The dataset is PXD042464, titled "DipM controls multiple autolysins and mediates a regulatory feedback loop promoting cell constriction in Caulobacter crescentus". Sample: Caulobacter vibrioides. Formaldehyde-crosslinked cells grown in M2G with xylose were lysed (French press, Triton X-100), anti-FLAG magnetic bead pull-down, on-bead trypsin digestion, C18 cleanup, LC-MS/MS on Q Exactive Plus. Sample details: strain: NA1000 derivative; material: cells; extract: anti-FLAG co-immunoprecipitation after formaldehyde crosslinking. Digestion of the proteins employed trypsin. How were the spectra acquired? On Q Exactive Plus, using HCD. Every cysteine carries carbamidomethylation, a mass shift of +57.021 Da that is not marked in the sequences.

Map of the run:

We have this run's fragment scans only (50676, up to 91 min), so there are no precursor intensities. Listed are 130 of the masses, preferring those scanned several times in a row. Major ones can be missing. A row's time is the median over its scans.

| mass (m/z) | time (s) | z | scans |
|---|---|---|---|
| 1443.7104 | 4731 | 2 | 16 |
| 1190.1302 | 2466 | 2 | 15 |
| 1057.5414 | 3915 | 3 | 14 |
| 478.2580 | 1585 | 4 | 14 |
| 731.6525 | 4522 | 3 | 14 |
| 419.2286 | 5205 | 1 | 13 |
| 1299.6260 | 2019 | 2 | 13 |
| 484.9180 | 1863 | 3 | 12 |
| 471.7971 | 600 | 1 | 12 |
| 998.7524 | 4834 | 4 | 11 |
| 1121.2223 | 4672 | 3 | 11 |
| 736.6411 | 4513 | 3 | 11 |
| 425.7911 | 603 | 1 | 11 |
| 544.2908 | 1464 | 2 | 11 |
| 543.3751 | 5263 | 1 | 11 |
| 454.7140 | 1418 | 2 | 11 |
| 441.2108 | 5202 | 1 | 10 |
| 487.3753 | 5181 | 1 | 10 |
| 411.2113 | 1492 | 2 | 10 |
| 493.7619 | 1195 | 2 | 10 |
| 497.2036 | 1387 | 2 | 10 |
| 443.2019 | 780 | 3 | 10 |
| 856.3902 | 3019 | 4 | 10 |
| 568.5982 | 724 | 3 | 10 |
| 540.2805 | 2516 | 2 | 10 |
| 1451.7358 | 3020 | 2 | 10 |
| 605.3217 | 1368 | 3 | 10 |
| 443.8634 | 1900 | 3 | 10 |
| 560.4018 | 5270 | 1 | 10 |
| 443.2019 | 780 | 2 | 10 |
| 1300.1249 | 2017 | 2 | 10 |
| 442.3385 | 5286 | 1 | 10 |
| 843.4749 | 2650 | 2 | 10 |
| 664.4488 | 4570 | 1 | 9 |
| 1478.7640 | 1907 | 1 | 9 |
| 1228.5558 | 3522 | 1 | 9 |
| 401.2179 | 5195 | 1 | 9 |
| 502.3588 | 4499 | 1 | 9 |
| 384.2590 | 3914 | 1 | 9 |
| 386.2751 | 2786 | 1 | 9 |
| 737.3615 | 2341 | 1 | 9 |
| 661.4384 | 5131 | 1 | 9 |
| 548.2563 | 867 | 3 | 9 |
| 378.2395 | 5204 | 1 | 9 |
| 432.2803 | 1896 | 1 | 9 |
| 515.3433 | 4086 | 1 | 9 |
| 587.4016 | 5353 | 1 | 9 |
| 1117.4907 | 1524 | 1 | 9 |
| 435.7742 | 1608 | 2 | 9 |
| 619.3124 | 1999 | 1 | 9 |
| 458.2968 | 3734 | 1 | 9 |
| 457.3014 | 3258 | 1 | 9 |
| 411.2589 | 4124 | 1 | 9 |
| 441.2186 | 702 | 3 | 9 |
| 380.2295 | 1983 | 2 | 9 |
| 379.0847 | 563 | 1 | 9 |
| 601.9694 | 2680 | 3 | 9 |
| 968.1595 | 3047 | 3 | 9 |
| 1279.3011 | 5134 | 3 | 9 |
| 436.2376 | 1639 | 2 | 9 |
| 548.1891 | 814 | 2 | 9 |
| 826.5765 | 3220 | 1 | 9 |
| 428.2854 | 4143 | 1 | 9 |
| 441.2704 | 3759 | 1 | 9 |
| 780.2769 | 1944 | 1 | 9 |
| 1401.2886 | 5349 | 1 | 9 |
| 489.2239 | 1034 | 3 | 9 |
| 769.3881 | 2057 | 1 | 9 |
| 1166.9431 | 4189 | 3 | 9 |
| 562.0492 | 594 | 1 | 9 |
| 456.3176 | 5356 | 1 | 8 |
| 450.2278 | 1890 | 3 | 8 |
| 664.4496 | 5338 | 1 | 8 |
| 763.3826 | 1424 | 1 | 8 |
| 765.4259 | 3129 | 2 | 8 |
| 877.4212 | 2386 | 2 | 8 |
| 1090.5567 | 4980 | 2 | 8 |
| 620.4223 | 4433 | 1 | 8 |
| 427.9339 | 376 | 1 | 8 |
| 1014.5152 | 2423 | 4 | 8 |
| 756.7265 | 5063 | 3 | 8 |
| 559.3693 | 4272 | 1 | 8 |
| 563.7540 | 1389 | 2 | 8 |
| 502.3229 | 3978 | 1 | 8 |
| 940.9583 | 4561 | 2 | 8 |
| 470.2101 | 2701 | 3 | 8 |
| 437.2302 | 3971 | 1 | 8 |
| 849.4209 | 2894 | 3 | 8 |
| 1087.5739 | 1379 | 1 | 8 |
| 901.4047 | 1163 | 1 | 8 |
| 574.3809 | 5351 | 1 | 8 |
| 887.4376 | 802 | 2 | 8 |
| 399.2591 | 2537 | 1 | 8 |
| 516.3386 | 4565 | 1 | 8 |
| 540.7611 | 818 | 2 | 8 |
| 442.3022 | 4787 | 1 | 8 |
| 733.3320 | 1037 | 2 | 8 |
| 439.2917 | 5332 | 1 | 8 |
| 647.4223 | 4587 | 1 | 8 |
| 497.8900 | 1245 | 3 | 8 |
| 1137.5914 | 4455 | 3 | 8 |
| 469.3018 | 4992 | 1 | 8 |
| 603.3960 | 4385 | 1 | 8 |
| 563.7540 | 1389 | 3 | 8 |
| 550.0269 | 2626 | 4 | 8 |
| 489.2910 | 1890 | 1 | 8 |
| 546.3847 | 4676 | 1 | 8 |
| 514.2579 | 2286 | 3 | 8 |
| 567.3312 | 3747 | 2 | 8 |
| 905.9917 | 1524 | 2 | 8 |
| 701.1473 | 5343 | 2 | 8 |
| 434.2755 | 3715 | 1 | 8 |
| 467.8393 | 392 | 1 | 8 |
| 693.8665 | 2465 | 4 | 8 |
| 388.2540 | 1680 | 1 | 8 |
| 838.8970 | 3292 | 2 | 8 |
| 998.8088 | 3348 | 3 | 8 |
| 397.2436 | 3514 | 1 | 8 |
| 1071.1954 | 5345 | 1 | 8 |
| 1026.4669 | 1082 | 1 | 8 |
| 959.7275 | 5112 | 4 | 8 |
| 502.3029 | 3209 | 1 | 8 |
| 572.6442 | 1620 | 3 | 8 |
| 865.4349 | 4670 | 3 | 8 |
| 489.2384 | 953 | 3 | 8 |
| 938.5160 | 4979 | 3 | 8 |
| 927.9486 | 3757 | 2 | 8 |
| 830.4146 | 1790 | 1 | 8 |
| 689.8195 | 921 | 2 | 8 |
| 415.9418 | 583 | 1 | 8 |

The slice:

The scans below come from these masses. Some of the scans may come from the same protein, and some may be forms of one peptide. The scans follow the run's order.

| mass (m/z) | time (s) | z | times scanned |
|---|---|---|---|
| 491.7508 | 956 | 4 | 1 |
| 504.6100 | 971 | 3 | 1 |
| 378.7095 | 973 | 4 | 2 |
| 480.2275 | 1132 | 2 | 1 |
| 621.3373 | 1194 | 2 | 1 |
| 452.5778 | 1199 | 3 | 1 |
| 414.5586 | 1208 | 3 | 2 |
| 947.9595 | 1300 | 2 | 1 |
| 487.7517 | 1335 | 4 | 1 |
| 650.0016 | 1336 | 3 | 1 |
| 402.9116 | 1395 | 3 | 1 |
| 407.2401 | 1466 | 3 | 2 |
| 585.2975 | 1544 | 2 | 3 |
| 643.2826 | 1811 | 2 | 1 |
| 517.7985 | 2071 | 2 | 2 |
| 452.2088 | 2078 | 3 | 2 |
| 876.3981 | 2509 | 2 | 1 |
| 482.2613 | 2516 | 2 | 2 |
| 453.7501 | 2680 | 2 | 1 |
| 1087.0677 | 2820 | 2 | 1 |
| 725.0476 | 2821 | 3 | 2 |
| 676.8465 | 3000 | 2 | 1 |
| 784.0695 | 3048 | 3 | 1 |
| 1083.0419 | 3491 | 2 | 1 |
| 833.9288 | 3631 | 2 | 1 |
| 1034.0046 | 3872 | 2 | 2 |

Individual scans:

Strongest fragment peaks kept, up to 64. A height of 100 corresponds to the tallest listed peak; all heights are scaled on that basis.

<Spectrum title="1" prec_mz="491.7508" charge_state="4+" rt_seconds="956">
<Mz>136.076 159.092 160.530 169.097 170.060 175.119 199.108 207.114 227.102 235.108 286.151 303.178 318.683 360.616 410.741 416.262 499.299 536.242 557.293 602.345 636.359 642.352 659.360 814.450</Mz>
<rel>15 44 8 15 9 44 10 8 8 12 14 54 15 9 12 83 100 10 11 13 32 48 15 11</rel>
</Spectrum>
What it could be:
* KDPTKQHPPM[Oxidation]EGWIQR (confidence 90%)
Peak labels: {"159.092": "imm. W", "175.119": "y1", "199.108": "internal PT", "227.102": "b2-NH3", "286.151": "y2-NH3", "303.178": "y2", "416.262": "y3", "602.345": "y4", "659.360": "y5"}

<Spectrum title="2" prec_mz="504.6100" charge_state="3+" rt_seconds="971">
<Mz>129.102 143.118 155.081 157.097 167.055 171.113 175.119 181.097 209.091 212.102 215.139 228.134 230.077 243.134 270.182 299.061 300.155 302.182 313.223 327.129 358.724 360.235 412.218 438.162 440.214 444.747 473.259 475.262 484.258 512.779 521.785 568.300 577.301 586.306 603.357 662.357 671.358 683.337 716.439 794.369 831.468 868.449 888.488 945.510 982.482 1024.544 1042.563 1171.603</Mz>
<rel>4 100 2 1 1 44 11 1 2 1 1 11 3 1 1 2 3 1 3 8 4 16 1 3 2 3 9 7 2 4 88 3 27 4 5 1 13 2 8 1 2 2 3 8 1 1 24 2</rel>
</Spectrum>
What it could be:
* AVGLEPGGDLKDGKR (confidence 99%)
Peak labels: {"129.102": "internal VG-CO", "143.118": "a2", "155.081": "internal PG", "157.097": "internal VG", "171.113": "b2", "175.119": "y1", "212.102": "internal PGG", "215.139": "internal LE-CO", "228.134": "b3", "230.077": "internal GGD", "243.134": "internal LE", "270.182": "internal VGL", "300.155": "internal GLE", "302.182": "y5++", "327.129": "internal PGGD", "358.724": "y6++", "360.235": "y3", "440.214": "internal PGGDL", "444.747": "y8++", "473.259": "y9++", "475.262": "y4", "512.779": "y10-H2O++", "521.785": "y10++", "577.301": "y11-H2O++", "586.306": "y11++", "603.357": "y5", "662.357": "y13-H2O++", "671.358": "y13++", "716.439": "y6", "831.468": "y7", "888.488": "y8", "945.510": "y9", "1024.544": "y10-H2O", "1042.563": "y10", "1171.603": "y11"}

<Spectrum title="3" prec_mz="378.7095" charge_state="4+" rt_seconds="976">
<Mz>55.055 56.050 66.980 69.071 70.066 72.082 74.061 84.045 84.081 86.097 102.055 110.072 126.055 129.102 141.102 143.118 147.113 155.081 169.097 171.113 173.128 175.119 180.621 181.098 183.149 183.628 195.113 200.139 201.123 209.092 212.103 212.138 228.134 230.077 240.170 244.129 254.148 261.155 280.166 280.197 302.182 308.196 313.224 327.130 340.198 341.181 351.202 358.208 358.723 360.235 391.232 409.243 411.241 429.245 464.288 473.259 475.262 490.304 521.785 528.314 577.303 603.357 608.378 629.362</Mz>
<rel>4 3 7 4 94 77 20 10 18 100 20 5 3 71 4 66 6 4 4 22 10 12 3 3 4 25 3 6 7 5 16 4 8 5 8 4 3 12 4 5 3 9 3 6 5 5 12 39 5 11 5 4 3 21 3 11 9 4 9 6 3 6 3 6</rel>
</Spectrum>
Same neutral mass as scan 2, at another charge and at about the same time. The peaks in common include scan 2's y1, y3, y4, y5, y5++, y6++, y9++ and y10++.
What it could be:
* AVGLEPGGDLKDGKR (confidence 99%)
Peak labels: {"70.066": "imm. P", "72.082": "imm. V", "84.045": "imm. E-H2O", "84.081": "imm. K-NH3", "86.097": "imm. L/I", "102.055": "imm. E", "143.118": "a2", "155.081": "internal PG", "171.113": "b2", "175.119": "y1", "180.621": "y3++", "200.139": "a3", "212.103": "internal PGG", "228.134": "b3", "230.077": "internal GGD", "244.129": "internal KD", "302.182": "y5++", "327.130": "internal PGGD", "358.723": "y6++", "360.235": "y3", "473.259": "y9++", "475.262": "y4", "521.785": "y10++", "577.303": "y11-H2O++", "603.357": "y5"}
Further peaks fit a co-eluting peptide: AKPPITVAPNK/3 at m/z 379.23, with y1 147.113, y2 261.155, y3 358.208, y4 429.245, y5 528.314, b6 608.378, y6 629.362

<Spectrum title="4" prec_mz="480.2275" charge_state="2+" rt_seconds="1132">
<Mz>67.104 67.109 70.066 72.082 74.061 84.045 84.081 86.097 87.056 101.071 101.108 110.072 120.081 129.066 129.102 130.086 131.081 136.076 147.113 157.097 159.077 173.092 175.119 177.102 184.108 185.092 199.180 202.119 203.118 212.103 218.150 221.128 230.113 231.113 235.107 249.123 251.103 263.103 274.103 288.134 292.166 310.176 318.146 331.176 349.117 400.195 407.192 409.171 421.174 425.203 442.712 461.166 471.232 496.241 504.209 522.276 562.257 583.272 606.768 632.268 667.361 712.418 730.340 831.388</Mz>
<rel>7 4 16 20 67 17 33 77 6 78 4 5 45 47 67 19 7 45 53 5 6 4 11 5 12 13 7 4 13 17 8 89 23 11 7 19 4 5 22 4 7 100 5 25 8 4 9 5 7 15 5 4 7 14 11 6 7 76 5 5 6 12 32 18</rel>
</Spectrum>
What it could be:
* GATFSADYK (confidence 99%)
Peak labels: {"74.061": "imm. T", "84.081": "imm. K-NH3", "101.071": "a2", "101.108": "imm. K", "120.081": "imm. F", "129.066": "b2", "129.102": "y1-H2O", "130.086": "y1-NH3", "131.081": "internal SA-CO", "136.076": "imm. Y", "147.113": "y1", "159.077": "internal SA", "173.092": "internal AT", "202.119": "a3", "212.103": "b3-H2O", "221.128": "internal TF-CO", "230.113": "b3", "231.113": "internal TF-H2O", "235.107": "internal FS", "249.123": "internal TF", "274.103": "internal SAD", "292.166": "y2-H2O", "310.176": "y2", "407.192": "y3-H2O", "421.174": "internal FSAD", "425.203": "y3", "442.712": "y8-H2O++", "496.241": "y4", "583.272": "y5", "632.268": "b7-H2O", "730.340": "y6", "831.388": "y7"}

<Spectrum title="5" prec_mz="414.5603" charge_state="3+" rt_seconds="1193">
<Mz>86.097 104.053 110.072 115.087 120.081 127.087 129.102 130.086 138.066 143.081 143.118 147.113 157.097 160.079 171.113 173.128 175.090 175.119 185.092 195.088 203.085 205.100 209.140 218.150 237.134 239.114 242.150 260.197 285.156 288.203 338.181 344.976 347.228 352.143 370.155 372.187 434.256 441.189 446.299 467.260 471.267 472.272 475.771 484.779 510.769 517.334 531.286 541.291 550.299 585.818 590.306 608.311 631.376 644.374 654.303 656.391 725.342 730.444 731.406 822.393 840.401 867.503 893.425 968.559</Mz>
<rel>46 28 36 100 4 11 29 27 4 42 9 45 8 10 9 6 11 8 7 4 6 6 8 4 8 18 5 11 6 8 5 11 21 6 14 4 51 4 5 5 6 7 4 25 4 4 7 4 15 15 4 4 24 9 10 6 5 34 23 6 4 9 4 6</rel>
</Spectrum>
What it could be:
* AAMTHVNAVSIK (confidence 99%)
Peak labels: {"86.097": "imm. L/I", "104.053": "imm. M", "110.072": "imm. H", "115.087": "a2", "129.102": "y1-H2O", "130.086": "y1-NH3", "143.081": "b2", "143.118": "internal AV-CO", "147.113": "y1", "171.113": "internal AV", "175.090": "internal AM-CO", "203.085": "internal AM", "209.140": "internal HV-CO", "237.134": "internal HV", "239.114": "internal TH", "260.197": "y2", "285.156": "internal VNA", "338.181": "internal THV", "347.228": "y3", "352.143": "internal MTH-H2O", "370.155": "internal MTH", "372.187": "internal NAVS", "434.256": "y8++", "441.189": "internal AMTH", "446.299": "y4", "475.771": "y9-H2O++", "484.779": "y9++", "517.334": "y5", "541.291": "y10-H2O++", "550.299": "y10++", "585.818": "y11++", "631.376": "y6", "725.342": "b7", "730.444": "y7", "867.503": "y8", "968.559": "y9"}

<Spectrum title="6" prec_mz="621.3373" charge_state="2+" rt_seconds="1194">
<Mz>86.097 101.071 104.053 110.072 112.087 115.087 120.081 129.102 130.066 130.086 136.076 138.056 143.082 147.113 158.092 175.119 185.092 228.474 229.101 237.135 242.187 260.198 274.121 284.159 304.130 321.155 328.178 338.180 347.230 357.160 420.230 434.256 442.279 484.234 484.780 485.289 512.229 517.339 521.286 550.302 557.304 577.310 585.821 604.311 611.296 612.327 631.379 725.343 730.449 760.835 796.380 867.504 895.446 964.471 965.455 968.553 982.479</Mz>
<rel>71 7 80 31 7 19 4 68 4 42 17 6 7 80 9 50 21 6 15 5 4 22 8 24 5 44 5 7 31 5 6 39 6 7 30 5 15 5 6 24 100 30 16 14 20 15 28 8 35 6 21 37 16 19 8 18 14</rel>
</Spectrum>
The same neutral mass as scan 5, in a different charge state and at about the same time. Recurring here: that scan's y6, y7, y8, y8++, y9, y9++, y10++ and y11++.
What it could be:
* AAMTHVNAVSIK (confidence 99%)
Peak labels: {"86.097": "imm. L/I", "104.053": "imm. M", "110.072": "imm. H", "115.087": "a2", "129.102": "y1-H2O", "130.086": "y1-NH3", "143.082": "b2", "147.113": "y1", "237.135": "internal HV", "242.187": "y2-H2O", "260.198": "y2", "274.121": "b3", "304.130": "internal AMT", "338.180": "internal THV", "347.230": "y3", "357.160": "b4-H2O", "434.256": "y8++", "484.234": "a5", "484.780": "y9++", "512.229": "b5", "517.339": "y5", "550.302": "y10++", "577.310": "y11-NH3++", "585.821": "y11++", "611.296": "b6", "612.327": "prec-H2O++", "631.379": "y6", "725.343": "b7", "730.449": "y7", "796.380": "b8", "867.504": "y8", "895.446": "b9", "964.471": "b10-H2O", "965.455": "b10-NH3", "968.553": "y9", "982.479": "b10"}

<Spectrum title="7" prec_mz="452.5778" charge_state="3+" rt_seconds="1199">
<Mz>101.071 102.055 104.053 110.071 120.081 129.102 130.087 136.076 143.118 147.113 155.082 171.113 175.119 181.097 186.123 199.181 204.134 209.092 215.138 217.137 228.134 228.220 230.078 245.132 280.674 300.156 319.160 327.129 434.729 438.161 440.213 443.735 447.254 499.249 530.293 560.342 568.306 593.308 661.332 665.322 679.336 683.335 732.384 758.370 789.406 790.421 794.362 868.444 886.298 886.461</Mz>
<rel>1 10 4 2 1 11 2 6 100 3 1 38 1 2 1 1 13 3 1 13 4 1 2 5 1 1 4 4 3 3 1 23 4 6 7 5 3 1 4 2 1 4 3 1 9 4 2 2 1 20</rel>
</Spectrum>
Compared with scan 2, this peptide measures about 156.10 Da lighter. The peaks in common include that scan's b2 and b3. Moved by the same mass, divided by the ion's charge: that scan's y3 to 204.134 (y2 here), y4 to 319.160 (y3 here), y5 to 447.254 (y4 here), y6 to 560.342 (y5 here), y6++ to 280.674 (y5++ here).
What it could be:
* AVGLEPGGDLKDGK (confidence 99%)
Peak labels: {"102.055": "imm. E", "129.102": "y1-H2O", "130.087": "y1-NH3", "143.118": "a2", "147.113": "y1", "155.082": "internal PG", "171.113": "b2", "186.123": "y2-H2O", "204.134": "y2", "228.134": "b3", "230.078": "internal GGD", "280.674": "y5++", "300.156": "internal GLE", "319.160": "y3", "327.129": "internal PGGD", "434.729": "y9-H2O++", "440.213": "internal PGGDL", "443.735": "y9++", "447.254": "y4", "499.249": "y10-H2O++", "560.342": "y5", "568.306": "internal PGGDLK", "593.308": "y12++", "732.384": "y7", "789.406": "y8", "868.444": "y9-H2O", "886.461": "y9"}

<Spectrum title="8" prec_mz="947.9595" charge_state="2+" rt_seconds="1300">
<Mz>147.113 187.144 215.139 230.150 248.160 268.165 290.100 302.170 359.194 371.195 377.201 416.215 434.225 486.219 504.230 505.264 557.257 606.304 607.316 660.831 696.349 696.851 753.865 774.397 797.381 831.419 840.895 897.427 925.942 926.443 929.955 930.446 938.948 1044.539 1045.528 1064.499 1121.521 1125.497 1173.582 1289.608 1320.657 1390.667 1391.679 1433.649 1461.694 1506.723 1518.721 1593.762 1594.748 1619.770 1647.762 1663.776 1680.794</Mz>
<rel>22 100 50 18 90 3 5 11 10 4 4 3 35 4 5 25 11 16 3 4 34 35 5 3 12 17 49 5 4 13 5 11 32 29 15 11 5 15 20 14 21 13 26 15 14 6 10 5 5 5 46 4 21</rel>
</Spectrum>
What it could be:
* TLSSDAFEGRGPATAGETK (confidence 99%)
Peak labels: {"147.113": "y1", "187.144": "a2", "215.139": "b2", "230.150": "y2-H2O", "248.160": "y2", "290.100": "internal SSD", "302.170": "b3", "359.194": "y3-H2O", "371.195": "b4-H2O", "377.201": "y3", "416.215": "y9++", "434.225": "y4", "486.219": "b5-H2O", "504.230": "b5", "505.264": "y5", "557.257": "b6-H2O", "606.304": "y6", "660.831": "y13++", "696.349": "y14++", "696.851": "y14++ 13C", "753.865": "y15++", "774.397": "y8", "797.381": "y16++", "831.419": "y9", "840.895": "y17++", "897.427": "y18++", "938.948": "prec-H2O++", "1044.539": "y11", "1064.499": "b10", "1121.521": "b11", "1173.582": "y12", "1289.608": "b13", "1320.657": "y13", "1390.667": "b14", "1391.679": "y14", "1461.694": "b15", "1506.723": "y15", "1518.721": "b16", "1593.762": "y16", "1619.770": "a17", "1647.762": "b17", "1663.776": "y17-NH3", "1680.794": "y17"}

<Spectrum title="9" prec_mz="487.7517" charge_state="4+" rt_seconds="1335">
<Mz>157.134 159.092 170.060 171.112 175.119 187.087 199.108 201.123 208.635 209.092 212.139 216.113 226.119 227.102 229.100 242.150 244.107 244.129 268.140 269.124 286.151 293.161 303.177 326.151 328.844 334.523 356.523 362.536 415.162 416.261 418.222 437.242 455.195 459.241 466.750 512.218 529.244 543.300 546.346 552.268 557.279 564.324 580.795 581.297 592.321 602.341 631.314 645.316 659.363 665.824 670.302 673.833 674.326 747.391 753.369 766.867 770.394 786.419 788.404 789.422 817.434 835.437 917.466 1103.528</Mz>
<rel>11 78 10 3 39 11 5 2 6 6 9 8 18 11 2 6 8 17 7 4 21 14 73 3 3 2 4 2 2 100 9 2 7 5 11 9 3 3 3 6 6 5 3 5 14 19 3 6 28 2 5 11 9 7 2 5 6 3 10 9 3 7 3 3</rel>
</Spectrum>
Against scan 1, this peptide measures about 16.00 Da lighter. Shared peaks include scan 1's y1, y2, y3, y4 and y5.
What it could be:
* KDPTKQHPPMEGWIQR (confidence 99%)
Peak labels: {"159.092": "imm. W", "171.112": "internal PT-CO", "175.119": "y1", "199.108": "internal PT", "208.635": "y3++", "216.113": "internal GW-CO", "226.119": "b2-H2O", "227.102": "b2-NH3", "229.100": "internal PM", "242.150": "internal IQ", "244.107": "internal GW", "244.129": "b2", "286.151": "y2-NH3", "293.161": "y4-NH3++", "303.177": "y2", "326.151": "internal PPM", "415.162": "internal PMEG", "416.261": "y3", "418.222": "b7++", "455.195": "internal PPME", "466.750": "b8++", "512.218": "internal PPMEG", "557.279": "y9++", "580.795": "b10++", "592.321": "internal PTKQH", "602.341": "y4", "645.316": "b11++", "659.363": "y5", "673.833": "b12++", "766.867": "b13++", "770.394": "y6-H2O", "788.404": "y6", "817.434": "b7-H2O", "835.437": "b7"}

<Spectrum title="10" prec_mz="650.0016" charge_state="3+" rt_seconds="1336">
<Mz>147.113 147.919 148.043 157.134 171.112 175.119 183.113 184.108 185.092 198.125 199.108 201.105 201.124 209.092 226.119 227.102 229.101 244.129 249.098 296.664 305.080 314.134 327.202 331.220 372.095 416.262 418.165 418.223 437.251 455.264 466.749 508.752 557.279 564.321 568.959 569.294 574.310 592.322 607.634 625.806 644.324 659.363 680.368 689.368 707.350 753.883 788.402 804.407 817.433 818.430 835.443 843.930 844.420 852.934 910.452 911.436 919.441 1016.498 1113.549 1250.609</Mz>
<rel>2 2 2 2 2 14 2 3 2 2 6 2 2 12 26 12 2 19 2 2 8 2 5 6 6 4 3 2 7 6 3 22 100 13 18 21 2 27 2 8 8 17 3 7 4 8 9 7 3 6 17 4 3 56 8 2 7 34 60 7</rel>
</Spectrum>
The same neutral mass as scan 9, at another charge and at about the same time. Shared peaks include that scan's b7, b7++, b8++, y1, y3, y5, y6 and y9++.
What it could be:
* KDPTKQHPPMEGWIQR (confidence 99%)
Peak labels: {"171.112": "internal PT-CO", "175.119": "y1", "199.108": "internal PT", "201.105": "internal PM-CO", "226.119": "b2-H2O", "227.102": "b2-NH3", "229.101": "internal PM", "244.129": "b2", "314.134": "internal DPT", "327.202": "internal PTK", "416.262": "y3", "418.223": "b7++", "466.749": "b8++", "508.752": "y8++", "557.279": "y9++", "568.959": "y14+++", "569.294": "y14+++ 13C", "592.322": "internal PTKQH", "625.806": "y10++", "644.324": "prec-NH3+++", "659.363": "y5", "680.368": "b6-H2O", "689.368": "internal PTKQHP", "753.883": "y12++", "788.402": "y6", "804.407": "y13++", "817.433": "b7-H2O", "835.443": "b7", "843.930": "y14-H2O++", "844.420": "y14-NH3++", "852.934": "y14++", "910.452": "y15++", "919.441": "y7", "1016.498": "y8", "1113.549": "y9", "1250.609": "y10"}

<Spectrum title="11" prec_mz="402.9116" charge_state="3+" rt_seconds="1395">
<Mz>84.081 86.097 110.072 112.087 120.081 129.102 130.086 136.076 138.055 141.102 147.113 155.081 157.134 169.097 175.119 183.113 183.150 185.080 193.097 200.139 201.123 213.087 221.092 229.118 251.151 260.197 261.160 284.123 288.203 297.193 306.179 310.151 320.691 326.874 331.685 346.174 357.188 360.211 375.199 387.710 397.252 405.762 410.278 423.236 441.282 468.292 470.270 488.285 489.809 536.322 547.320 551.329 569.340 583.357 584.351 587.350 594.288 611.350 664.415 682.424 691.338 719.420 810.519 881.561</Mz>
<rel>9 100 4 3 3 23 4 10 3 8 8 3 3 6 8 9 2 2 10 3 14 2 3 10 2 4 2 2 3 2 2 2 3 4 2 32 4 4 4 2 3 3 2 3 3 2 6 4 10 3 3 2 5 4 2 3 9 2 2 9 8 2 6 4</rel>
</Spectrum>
What it could be:
* IDPAKLTAHIK (confidence 99%)
Peak labels: {"84.081": "imm. K-NH3", "86.097": "imm. L/I", "110.072": "imm. H", "129.102": "y1-H2O", "130.086": "y1-NH3", "141.102": "internal PA-CO", "147.113": "y1", "169.097": "internal PA", "200.139": "internal AK", "201.123": "a2", "213.087": "internal DP", "229.118": "b2", "251.151": "internal HI", "260.197": "y2", "284.123": "internal DPA", "297.193": "internal PAK", "310.151": "internal TAH", "326.874": "y9+++", "397.252": "y3", "405.762": "y7++", "410.278": "internal PAKL", "423.236": "internal LTAH", "441.282": "y8++", "468.292": "y4", "489.809": "y9++", "547.320": "y10++", "551.329": "y5-H2O", "569.340": "y5", "664.415": "y6-H2O", "682.424": "y6", "810.519": "y7", "881.561": "y8"}

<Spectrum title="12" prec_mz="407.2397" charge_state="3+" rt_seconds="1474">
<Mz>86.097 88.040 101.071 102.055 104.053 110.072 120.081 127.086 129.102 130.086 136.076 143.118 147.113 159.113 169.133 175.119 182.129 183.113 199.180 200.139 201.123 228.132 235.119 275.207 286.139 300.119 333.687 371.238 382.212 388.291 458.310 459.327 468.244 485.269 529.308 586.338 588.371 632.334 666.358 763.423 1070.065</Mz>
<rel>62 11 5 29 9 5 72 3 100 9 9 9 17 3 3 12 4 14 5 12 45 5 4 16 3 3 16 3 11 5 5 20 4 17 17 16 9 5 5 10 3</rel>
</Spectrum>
What it could be:
* KAGLDFEALKK (confidence 99%)
Peak labels: {"86.097": "imm. L/I", "88.040": "imm. D", "102.055": "imm. E", "129.102": "y1-H2O", "130.086": "y1-NH3", "147.113": "y1", "182.129": "b2-H2O", "183.113": "b2-NH3", "200.139": "b2", "275.207": "y2", "286.139": "internal GLD", "388.291": "y3", "459.327": "y4", "468.244": "b5-NH3", "485.269": "b5", "588.371": "y5", "632.334": "b6"}

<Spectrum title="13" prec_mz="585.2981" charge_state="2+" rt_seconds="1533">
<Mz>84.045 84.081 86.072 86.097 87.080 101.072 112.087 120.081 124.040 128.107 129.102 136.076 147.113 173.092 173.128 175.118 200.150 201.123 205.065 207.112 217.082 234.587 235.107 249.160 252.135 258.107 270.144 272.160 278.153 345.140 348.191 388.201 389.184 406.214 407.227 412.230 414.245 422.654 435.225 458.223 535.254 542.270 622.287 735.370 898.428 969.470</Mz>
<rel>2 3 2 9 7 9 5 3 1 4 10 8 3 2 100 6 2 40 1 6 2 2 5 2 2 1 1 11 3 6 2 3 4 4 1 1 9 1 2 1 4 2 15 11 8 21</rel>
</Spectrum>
What it could be:
* TVAYISEQMK (confidence 99%)
Peak labels: {"84.045": "imm. E-H2O", "84.081": "imm. K-NH3", "86.097": "imm. L/I", "101.072": "imm. Q", "129.102": "y1-H2O", "136.076": "imm. Y", "147.113": "y1", "173.128": "a2", "201.123": "b2", "207.112": "internal AY-CO", "217.082": "internal SE", "235.107": "internal AY", "258.107": "internal EQ", "272.160": "b3", "278.153": "y2", "345.140": "internal SEQ", "348.191": "internal AYI", "388.201": "y3-H2O", "389.184": "y3-NH3", "406.214": "y3", "407.227": "a4", "435.225": "b4", "458.223": "internal ISEQ", "535.254": "y4", "622.287": "y5", "735.370": "y6", "898.428": "y7", "969.470": "y8"}

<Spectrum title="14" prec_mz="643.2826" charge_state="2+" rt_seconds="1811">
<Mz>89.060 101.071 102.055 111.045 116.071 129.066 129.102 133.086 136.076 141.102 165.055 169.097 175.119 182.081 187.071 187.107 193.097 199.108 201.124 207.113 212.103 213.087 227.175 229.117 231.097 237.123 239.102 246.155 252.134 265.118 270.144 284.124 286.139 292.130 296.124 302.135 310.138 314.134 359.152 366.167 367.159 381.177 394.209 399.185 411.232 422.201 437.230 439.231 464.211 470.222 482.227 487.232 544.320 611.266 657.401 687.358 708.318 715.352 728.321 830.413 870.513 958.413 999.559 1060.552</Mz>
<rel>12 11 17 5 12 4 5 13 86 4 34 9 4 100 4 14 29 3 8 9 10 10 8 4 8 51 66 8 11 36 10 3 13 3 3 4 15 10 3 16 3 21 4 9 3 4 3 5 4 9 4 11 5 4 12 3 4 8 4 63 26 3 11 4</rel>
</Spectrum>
What it could be:
* TYTPDPATEAGY (confidence 99%)
Peak labels: {"101.071": "internal AG-CO", "102.055": "imm. E", "129.066": "internal AG", "136.076": "imm. Y", "141.102": "internal PA-CO", "169.097": "internal PA", "182.081": "y1", "199.108": "internal TP", "213.087": "internal PD", "231.097": "internal TE", "237.123": "a2", "239.102": "y2", "252.134": "internal PAT-H2O", "265.118": "b2", "270.144": "internal PAT", "284.124": "internal DPA", "292.130": "y3-H2O", "296.124": "internal TPD-H2O", "302.135": "internal ATE", "310.138": "y3", "314.134": "internal TPD", "359.152": "internal TEAG", "366.167": "b3", "381.177": "internal PDPA", "399.185": "internal PATE", "470.222": "internal PATEA", "482.227": "internal PDPAT", "611.266": "y6", "708.318": "y7", "728.321": "b7-H2O", "958.413": "b9-H2O"}

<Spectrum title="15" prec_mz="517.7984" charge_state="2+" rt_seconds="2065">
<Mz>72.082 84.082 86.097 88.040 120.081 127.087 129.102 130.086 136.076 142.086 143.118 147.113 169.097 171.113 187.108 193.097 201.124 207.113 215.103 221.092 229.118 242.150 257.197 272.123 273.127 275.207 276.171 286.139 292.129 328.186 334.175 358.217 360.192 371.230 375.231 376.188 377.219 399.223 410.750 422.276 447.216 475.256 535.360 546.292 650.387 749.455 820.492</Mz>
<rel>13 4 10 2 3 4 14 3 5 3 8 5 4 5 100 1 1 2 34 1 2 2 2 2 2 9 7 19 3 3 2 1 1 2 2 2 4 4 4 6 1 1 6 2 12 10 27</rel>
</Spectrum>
What it could be:
* DVAVDLFKK (confidence 99%)
Peak labels: {"72.082": "imm. V", "84.082": "imm. K-NH3", "86.097": "imm. L/I", "88.040": "a1", "120.081": "imm. F", "129.102": "y1-H2O", "130.086": "y1-NH3", "143.118": "internal VA-CO", "147.113": "y1", "171.113": "internal VA", "187.108": "a2", "201.124": "internal DL-CO", "215.103": "b2", "229.118": "internal DL", "257.197": "y2-H2O", "275.207": "y2", "276.171": "internal FK", "286.139": "b3", "328.186": "internal VDL", "375.231": "y6++", "376.188": "internal DLF", "399.223": "internal AVDL", "410.750": "y7++", "422.276": "y3", "475.256": "internal VDLF", "535.360": "y4", "650.387": "y5", "749.455": "y6", "820.492": "y7"}

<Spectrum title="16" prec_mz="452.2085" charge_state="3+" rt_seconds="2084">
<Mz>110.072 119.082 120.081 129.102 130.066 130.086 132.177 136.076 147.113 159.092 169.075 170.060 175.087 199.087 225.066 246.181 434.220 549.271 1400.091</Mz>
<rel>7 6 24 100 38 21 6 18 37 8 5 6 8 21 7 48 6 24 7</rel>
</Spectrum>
What it could be:
* NWDDFKGMDVK (confidence 90%)
Peak labels: {"120.081": "imm. F", "129.102": "y1-H2O", "130.086": "y1-NH3", "147.113": "y1", "159.092": "imm. W", "246.181": "y2", "549.271": "y5"}

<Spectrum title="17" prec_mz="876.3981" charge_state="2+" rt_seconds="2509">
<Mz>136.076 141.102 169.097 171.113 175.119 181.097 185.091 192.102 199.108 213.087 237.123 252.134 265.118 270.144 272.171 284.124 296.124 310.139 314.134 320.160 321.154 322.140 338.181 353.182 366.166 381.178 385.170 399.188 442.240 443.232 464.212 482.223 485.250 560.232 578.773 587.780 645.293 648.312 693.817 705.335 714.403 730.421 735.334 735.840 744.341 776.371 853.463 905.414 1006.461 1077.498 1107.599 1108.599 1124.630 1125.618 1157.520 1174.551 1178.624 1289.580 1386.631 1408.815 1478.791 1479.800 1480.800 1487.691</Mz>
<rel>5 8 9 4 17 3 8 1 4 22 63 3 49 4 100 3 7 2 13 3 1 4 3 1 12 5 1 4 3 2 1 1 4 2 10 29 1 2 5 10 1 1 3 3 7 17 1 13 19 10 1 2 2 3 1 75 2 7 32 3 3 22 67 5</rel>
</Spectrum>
Against scan 14, the neutral mass is about 466.23 Da heavier. The peaks in common include scan 14's b2 and b3. Moved by the same mass: that scan's y1 to 648.312 (y4 here), y2 to 705.335 (y5 here), y3 to 776.371 (y6 here), y6 to 1077.498 (y9 here), y7 to 1174.551 (y10 here).
What it could be:
* TYTPDPATEAGYFYR (confidence 99%)
Peak labels: {"136.076": "imm. Y", "141.102": "internal PA-CO", "169.097": "internal PA", "171.113": "internal TP-CO", "175.119": "y1", "181.097": "internal TP-H2O", "185.091": "internal PD-CO", "199.108": "internal TP", "213.087": "internal PD", "237.123": "a2", "252.134": "internal PAT-H2O", "265.118": "b2", "270.144": "internal PAT", "284.124": "internal DPA", "296.124": "internal TPD-H2O", "310.139": "internal PDP", "314.134": "internal TPD", "321.154": "y2-NH3", "338.181": "y2", "366.166": "b3", "381.178": "internal PDPA", "385.170": "internal DPAT", "399.188": "internal PATE", "482.223": "internal PDPAT", "485.250": "y3", "560.232": "b5-H2O", "578.773": "y10-H2O++", "587.780": "y10++", "645.293": "y11++", "648.312": "y4", "693.817": "y12++", "705.335": "y5", "735.334": "y13-H2O++", "735.840": "y13-H2O++ 13C", "744.341": "y13++", "776.371": "y6", "905.414": "y7", "1006.461": "y8", "1077.498": "y9", "1157.520": "y10-NH3", "1174.551": "y10", "1289.580": "y11", "1386.631": "y12", "1487.691": "y13"}

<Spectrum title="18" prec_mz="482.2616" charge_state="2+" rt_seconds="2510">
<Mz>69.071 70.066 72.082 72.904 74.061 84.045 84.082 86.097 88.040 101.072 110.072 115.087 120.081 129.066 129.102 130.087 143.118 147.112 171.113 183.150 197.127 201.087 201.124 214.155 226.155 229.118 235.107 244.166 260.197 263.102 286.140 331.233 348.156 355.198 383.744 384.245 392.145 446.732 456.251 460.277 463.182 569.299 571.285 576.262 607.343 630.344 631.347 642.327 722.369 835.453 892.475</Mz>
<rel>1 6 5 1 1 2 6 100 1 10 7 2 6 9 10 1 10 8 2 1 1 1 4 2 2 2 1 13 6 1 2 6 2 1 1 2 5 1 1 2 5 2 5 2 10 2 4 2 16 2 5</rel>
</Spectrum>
What it could be:
* AGLDFEALK (confidence 99%)
Peak labels: {"84.045": "imm. E-H2O", "84.082": "imm. K-NH3", "86.097": "imm. L/I", "88.040": "imm. D", "101.072": "a2", "120.081": "imm. F", "129.066": "b2", "129.102": "y1-H2O", "130.087": "y1-NH3", "143.118": "internal GL-CO", "147.112": "y1", "171.113": "internal GL", "201.087": "internal EA", "201.124": "internal LD-CO", "214.155": "a3", "229.118": "internal LD", "235.107": "internal DF-CO", "260.197": "y2", "263.102": "internal DF", "286.140": "internal GLD", "331.233": "y3", "348.156": "internal FEA", "392.145": "internal DFE", "460.277": "y4", "463.182": "internal DFEA", "607.343": "y5", "722.369": "y6", "835.453": "y7", "892.475": "y8"}

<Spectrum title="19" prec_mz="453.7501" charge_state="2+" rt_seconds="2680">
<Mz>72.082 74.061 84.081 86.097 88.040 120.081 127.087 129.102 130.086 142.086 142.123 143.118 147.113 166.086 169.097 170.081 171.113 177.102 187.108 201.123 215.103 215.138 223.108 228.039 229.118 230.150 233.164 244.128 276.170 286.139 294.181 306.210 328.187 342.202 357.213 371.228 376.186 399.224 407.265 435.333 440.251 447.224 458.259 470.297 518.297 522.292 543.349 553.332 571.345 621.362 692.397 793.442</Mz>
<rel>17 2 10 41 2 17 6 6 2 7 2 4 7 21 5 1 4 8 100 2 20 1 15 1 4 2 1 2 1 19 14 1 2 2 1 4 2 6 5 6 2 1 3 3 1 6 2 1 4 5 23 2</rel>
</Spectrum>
Against scan 15, this peptide measures about 128.10 Da lighter. Recurring here: scan 15's b2, b3 and y1. Shifted by that mass: scan 15's y3 to 294.181 (y2 here), y4 to 407.265 (y3 here), y5 to 522.292 (y4 here), y6 to 621.362 (y5 here), y7 to 692.397 (y6 here).
What it could be:
* DVAVDLFK (confidence 99%)
Peak labels: {"72.082": "imm. V", "84.081": "imm. K-NH3", "86.097": "imm. L/I", "88.040": "a1", "120.081": "imm. F", "129.102": "y1-H2O", "130.086": "y1-NH3", "143.118": "internal VA-CO", "147.113": "y1", "171.113": "internal VA", "187.108": "a2", "201.123": "internal DL-CO", "215.103": "b2", "229.118": "internal DL", "276.170": "y2-H2O", "286.139": "b3", "294.181": "y2", "328.187": "internal VDL", "376.186": "internal DLF", "399.224": "internal AVDL", "407.265": "y3", "522.292": "y4", "621.362": "y5", "692.397": "y6"}

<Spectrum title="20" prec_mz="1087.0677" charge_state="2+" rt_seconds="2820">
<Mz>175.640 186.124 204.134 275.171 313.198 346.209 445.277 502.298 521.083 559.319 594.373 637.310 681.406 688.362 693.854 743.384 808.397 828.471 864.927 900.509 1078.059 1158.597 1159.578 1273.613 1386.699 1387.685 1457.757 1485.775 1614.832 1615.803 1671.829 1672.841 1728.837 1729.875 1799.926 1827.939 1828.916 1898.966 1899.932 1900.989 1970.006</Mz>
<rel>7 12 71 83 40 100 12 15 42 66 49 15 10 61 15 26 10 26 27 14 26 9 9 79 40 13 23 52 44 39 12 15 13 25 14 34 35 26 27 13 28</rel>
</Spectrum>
What it could be:
* RGVPAISFGSGEDLVEGGVAAGK (confidence 99%)
Peak labels: {"186.124": "y2-H2O", "204.134": "y2", "275.171": "y3", "313.198": "b3", "346.209": "y4", "445.277": "y5", "502.298": "y6", "559.319": "y7", "594.373": "b6", "637.310": "b13++", "681.406": "b7", "688.362": "y8", "693.854": "b14++", "743.384": "b15++", "828.471": "b8", "864.927": "b18++", "900.509": "y10", "1078.059": "prec-H2O++", "1158.597": "b12", "1273.613": "b13", "1386.699": "b14", "1485.775": "b15", "1614.832": "b16", "1671.829": "b17", "1672.841": "b17 13C", "1728.837": "b18", "1799.926": "a19", "1827.939": "b19", "1898.966": "b20", "1970.006": "b21"}

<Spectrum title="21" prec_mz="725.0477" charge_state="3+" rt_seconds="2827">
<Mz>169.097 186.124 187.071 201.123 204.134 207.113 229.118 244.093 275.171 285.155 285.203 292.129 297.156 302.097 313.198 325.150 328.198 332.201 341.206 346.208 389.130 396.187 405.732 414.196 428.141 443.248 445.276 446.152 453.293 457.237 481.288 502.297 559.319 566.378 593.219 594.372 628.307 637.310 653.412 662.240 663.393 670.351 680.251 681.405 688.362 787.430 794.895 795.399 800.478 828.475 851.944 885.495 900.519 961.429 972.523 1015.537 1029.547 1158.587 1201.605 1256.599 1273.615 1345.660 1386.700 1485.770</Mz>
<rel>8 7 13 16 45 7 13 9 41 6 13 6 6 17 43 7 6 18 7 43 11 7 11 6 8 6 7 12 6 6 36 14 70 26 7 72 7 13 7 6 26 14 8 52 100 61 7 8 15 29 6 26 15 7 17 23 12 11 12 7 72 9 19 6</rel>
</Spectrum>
Same neutral mass as scan 20, in a different charge state and at about the same time. The peaks in common include scan 20's y2, y3, y4, y5, y6, y7, y8 and y10.
What it could be:
* RGVPAISFGSGEDLVEGGVAAGK (confidence 99%)
Peak labels: {"169.097": "internal PA", "186.124": "y2-H2O", "187.071": "internal GE", "201.123": "internal IS", "204.134": "y2", "229.118": "internal DL", "244.093": "internal EGG", "275.171": "y3", "285.155": "internal GGVA", "285.203": "a3", "292.129": "internal SFG", "302.097": "internal GED", "313.198": "b3", "328.198": "y4-H2O", "332.201": "b7-H2O++", "341.206": "b7++", "346.208": "y4", "389.130": "internal SGED", "405.732": "b8-H2O++", "443.248": "b9++", "445.276": "y5", "453.293": "a5", "481.288": "b5", "502.297": "y6", "559.319": "y7", "566.378": "a6", "594.372": "b6", "628.307": "b13-H2O++", "637.310": "b13++", "653.412": "a7", "663.393": "b7-H2O", "670.351": "y8-H2O", "681.405": "b7", "688.362": "y8", "787.430": "y9", "800.478": "a8", "828.475": "b8", "885.495": "b9", "900.519": "y10", "972.523": "b10", "1015.537": "y11", "1029.547": "b11", "1158.587": "b12", "1201.605": "y13", "1256.599": "b13-NH3", "1273.615": "b13", "1345.660": "y15", "1386.700": "b14", "1485.770": "b15"}

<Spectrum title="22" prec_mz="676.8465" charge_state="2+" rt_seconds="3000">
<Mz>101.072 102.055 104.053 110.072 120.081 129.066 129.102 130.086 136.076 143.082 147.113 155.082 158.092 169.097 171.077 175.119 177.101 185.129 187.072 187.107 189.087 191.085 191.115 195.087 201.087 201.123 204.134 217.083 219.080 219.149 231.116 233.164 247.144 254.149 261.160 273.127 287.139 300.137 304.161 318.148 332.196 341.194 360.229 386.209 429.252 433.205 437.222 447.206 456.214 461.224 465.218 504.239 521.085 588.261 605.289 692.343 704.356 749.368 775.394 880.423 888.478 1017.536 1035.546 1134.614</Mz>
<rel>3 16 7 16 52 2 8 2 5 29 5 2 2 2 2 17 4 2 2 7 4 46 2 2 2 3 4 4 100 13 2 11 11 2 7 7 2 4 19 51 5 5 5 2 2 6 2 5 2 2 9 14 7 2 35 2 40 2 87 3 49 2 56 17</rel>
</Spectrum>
What it could be:
* SMVFLAVTAEER (confidence 99%)
Peak labels: {"102.055": "imm. E", "104.053": "imm. M", "120.081": "imm. F", "158.092": "y1-NH3", "175.119": "y1", "185.129": "internal LA", "191.085": "a2", "201.087": "internal AE", "201.123": "internal VT", "219.080": "b2", "219.149": "internal VF-CO", "231.116": "internal MV", "233.164": "internal FL-CO", "247.144": "internal VF", "261.160": "internal FL", "300.137": "b3-H2O", "304.161": "y2", "318.148": "b3", "332.196": "internal FLA", "360.229": "internal VFL", "433.205": "y3", "437.222": "a4", "447.206": "b4-H2O", "465.218": "b4", "504.239": "y4", "588.261": "y5-NH3", "605.289": "y5", "704.356": "y6", "775.394": "y7", "888.478": "y8", "1017.536": "y9-H2O", "1035.546": "y9", "1134.614": "y10"}

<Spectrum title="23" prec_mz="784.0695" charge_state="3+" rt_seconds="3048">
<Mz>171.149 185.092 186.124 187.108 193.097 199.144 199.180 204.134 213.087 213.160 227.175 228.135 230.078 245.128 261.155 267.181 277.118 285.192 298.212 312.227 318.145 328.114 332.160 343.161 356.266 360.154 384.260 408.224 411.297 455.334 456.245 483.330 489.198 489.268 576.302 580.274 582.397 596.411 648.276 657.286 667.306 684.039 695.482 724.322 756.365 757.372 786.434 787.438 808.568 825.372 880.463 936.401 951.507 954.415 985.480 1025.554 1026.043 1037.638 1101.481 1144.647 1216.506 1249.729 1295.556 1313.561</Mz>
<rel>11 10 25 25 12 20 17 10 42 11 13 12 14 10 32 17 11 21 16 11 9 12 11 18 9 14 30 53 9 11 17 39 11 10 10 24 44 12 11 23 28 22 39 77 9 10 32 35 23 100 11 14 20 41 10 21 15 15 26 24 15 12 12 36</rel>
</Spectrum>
What it could be:
* GKVVVVLINDPDFETGSGDFGGK (confidence 99%)
Peak labels: {"171.149": "internal VV-CO", "185.092": "internal DP-CO", "186.124": "b2", "187.108": "y2-NH3", "199.144": "internal VV", "199.180": "internal LI-CO", "204.134": "y2", "213.087": "internal DP", "213.160": "internal VL", "227.175": "internal LI", "228.135": "internal IN", "230.078": "internal ND", "261.155": "y3", "267.181": "b3-H2O", "277.118": "internal FE", "285.192": "b3", "298.212": "internal VVV", "312.227": "internal VVL", "328.114": "internal DPD", "343.161": "internal IND", "356.266": "a4", "360.154": "internal PDF", "384.260": "b4", "408.224": "y4", "411.297": "internal VVVL", "455.334": "a5", "456.245": "internal LIND", "483.330": "b5", "489.198": "internal PDFE", "580.274": "y6", "582.397": "b6", "648.276": "y13-H2O++", "657.286": "y13++", "667.306": "y7", "695.482": "b7", "724.322": "y8", "808.568": "b8", "825.372": "y9", "936.401": "y10-H2O", "954.415": "y10", "1037.638": "b10", "1101.481": "y11", "1216.506": "y12", "1249.729": "b12", "1295.556": "y13-H2O", "1313.561": "y13"}

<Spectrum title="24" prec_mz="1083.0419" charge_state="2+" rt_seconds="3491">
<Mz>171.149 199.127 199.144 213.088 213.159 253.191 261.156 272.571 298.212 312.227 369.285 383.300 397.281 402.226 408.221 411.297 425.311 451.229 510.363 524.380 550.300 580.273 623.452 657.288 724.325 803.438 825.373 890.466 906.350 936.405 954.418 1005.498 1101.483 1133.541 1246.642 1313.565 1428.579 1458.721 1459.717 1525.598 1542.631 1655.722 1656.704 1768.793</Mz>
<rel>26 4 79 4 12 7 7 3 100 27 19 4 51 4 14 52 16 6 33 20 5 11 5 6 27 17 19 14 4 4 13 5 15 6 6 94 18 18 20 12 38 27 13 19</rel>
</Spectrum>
Relative to scan 23, this peptide measures about 185.12 Da lighter. Shared peaks include that scan's y4, y6, y8, y9, y10, y11, y13 and y13++. Shifted by that mass: scan 23's b4 to 199.144 (b2 here), b5 to 298.212 (b3 here), b6 to 397.281 (b4 here), b7 to 510.363 (b5 here), b8 to 623.452 (b6 here).
What it could be:
* VVVVLINDPDFETGSGDFGGK (confidence 99%)
Peak labels: {"171.149": "a2", "199.144": "b2", "213.088": "internal DP", "213.159": "internal VL", "261.156": "y3", "298.212": "b3", "312.227": "internal VVL", "369.285": "a4", "397.281": "b4", "408.221": "y4", "411.297": "internal VVVL", "425.311": "internal VVLI", "510.363": "b5", "580.273": "y6", "623.452": "b6", "657.288": "y13++", "724.325": "y8", "825.373": "y9", "936.405": "y10-H2O", "954.418": "y10", "1101.483": "y11", "1313.565": "y13", "1428.579": "y14", "1525.598": "y15-NH3", "1542.631": "y15", "1655.722": "y16", "1768.793": "y17"}

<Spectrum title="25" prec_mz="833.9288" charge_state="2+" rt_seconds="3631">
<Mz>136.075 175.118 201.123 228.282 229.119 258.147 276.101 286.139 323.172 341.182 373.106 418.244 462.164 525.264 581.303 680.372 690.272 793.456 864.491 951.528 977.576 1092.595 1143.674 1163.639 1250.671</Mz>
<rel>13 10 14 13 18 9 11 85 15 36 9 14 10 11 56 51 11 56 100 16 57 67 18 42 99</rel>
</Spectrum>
What it could be:
* LDGMSADIALVYSVGR (confidence 99%)
Peak labels: {"136.075": "imm. Y", "175.118": "y1", "201.123": "a2", "229.119": "b2", "258.147": "a3", "276.101": "internal GMS", "286.139": "b3", "418.244": "y4", "581.303": "y5", "680.372": "y6", "690.272": "b7", "793.456": "y7", "864.491": "y8", "977.576": "y9", "1092.595": "y10", "1163.639": "y11", "1250.671": "y12"}

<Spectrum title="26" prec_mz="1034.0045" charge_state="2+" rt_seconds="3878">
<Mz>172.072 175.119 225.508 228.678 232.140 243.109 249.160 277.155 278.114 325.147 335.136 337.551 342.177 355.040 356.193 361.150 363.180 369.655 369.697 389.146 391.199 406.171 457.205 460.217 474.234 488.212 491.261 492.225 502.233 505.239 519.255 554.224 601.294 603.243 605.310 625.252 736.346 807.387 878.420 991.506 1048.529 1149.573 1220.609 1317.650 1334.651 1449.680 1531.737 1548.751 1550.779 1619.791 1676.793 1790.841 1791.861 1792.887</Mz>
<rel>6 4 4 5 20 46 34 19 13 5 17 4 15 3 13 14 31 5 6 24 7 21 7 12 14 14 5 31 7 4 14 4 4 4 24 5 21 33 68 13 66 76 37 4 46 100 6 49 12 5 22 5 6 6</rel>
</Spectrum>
What it could be:
* IYNGAVDNATGIAAMLEMGR (confidence 99%)
Peak labels: {"172.072": "internal NG", "175.119": "y1", "232.140": "y2", "243.109": "internal NGA", "249.160": "a2", "277.155": "b2", "278.114": "internal YN", "335.136": "internal YNG", "342.177": "internal NGAV", "363.180": "y3", "391.199": "b3", "406.171": "internal YNGA", "491.261": "a5", "492.225": "y4", "502.233": "b5-NH3", "519.255": "b5", "601.294": "b6-NH3", "605.310": "y5", "736.346": "y6", "807.387": "y7", "878.420": "y8", "991.506": "y9", "1048.529": "y10", "1149.573": "y11", "1220.609": "y12", "1334.651": "y13", "1449.680": "y14", "1531.737": "y15-NH3", "1548.751": "y15", "1619.791": "y16", "1676.793": "y17", "1790.841": "y18"}

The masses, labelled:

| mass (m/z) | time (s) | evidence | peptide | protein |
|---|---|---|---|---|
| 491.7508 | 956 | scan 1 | KDPTKQHPPM[Oxidation]EGWIQR | M28-family zinc peptidase (A0A0H3CE84) |
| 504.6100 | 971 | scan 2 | AVGLEPGGDLKDGKR | M28-family zinc peptidase (A0A0H3CE84) |
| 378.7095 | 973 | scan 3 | AVGLEPGGDLKDGKR | M28-family zinc peptidase (A0A0H3CE84) |
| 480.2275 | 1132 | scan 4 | GATFSADYK | M28-family zinc peptidase (A0A0H3CE84) |
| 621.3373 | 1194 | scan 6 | AAMTHVNAVSIK | M28-family zinc peptidase (A0A0H3CE84) |
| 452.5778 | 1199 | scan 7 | AVGLEPGGDLKDGK | M28-family zinc peptidase (A0A0H3CE84) |
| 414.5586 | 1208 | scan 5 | AAMTHVNAVSIK | M28-family zinc peptidase (A0A0H3CE84) |
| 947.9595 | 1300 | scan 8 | TLSSDAFEGRGPATAGETK | M28-family zinc peptidase (A0A0H3CE84) |
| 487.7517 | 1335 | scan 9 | KDPTKQHPPMEGWIQR | M28-family zinc peptidase (A0A0H3CE84) |
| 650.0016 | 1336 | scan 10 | KDPTKQHPPMEGWIQR | M28-family zinc peptidase (A0A0H3CE84) |
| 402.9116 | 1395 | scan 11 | IDPAKLTAHIK | M28-family zinc peptidase (A0A0H3CE84) |
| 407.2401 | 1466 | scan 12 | KAGLDFEALKK | M28-family zinc peptidase (A0A0H3CE84) |
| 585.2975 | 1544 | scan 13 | TVAYISEQMK | M28-family zinc peptidase (A0A0H3CE84) |
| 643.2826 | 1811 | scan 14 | TYTPDPATEAGY | M28-family zinc peptidase (A0A0H3CE84) |
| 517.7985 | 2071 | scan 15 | DVAVDLFKK | M28-family zinc peptidase (A0A0H3CE84) |
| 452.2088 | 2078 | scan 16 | NWDDFKGMDVK | M28-family zinc peptidase (A0A0H3CE84) |
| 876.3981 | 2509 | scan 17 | TYTPDPATEAGYFYR | M28-family zinc peptidase (A0A0H3CE84) |
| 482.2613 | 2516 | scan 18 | AGLDFEALK | M28-family zinc peptidase (A0A0H3CE84) |
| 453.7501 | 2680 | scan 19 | DVAVDLFK | M28-family zinc peptidase (A0A0H3CE84) |
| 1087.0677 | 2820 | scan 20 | RGVPAISFGSGEDLVEGGVAAGK | M28-family zinc peptidase (A0A0H3CE84) |
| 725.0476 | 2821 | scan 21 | RGVPAISFGSGEDLVEGGVAAGK | M28-family zinc peptidase (A0A0H3CE84) |
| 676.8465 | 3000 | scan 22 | SMVFLAVTAEER | M28-family zinc peptidase (A0A0H3CE84) |
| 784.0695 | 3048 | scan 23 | GKVVVVLINDPDFETGSGDFGGK | M28-family zinc peptidase (A0A0H3CE84) |
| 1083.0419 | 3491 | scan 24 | VVVVLINDPDFETGSGDFGGK | M28-family zinc peptidase (A0A0H3CE84) |
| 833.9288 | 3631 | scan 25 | LDGMSADIALVYSVGR | M28-family zinc peptidase (A0A0H3CE84) |
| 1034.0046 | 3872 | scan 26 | IYNGAVDNATGIAAMLEMGR | M28-family zinc peptidase (A0A0H3CE84) |

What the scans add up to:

- Scans 1, 2, 3, 4, 5, 6, 7, 8, 9, 10, 11, 12, 13, 14, 15, 16, 17, 18, 19, 20, 21, 22, 23, 24, 25 and 26: 21 peptides of M28-family zinc peptidase (CCNA_03205, A0A0H3CE84). These scans cover residues 25-79, 119-130, 147-180, 233-267, 281-289, 335-354, 365-376, 437-451, 460-482 and 506-521 of its 550 residues.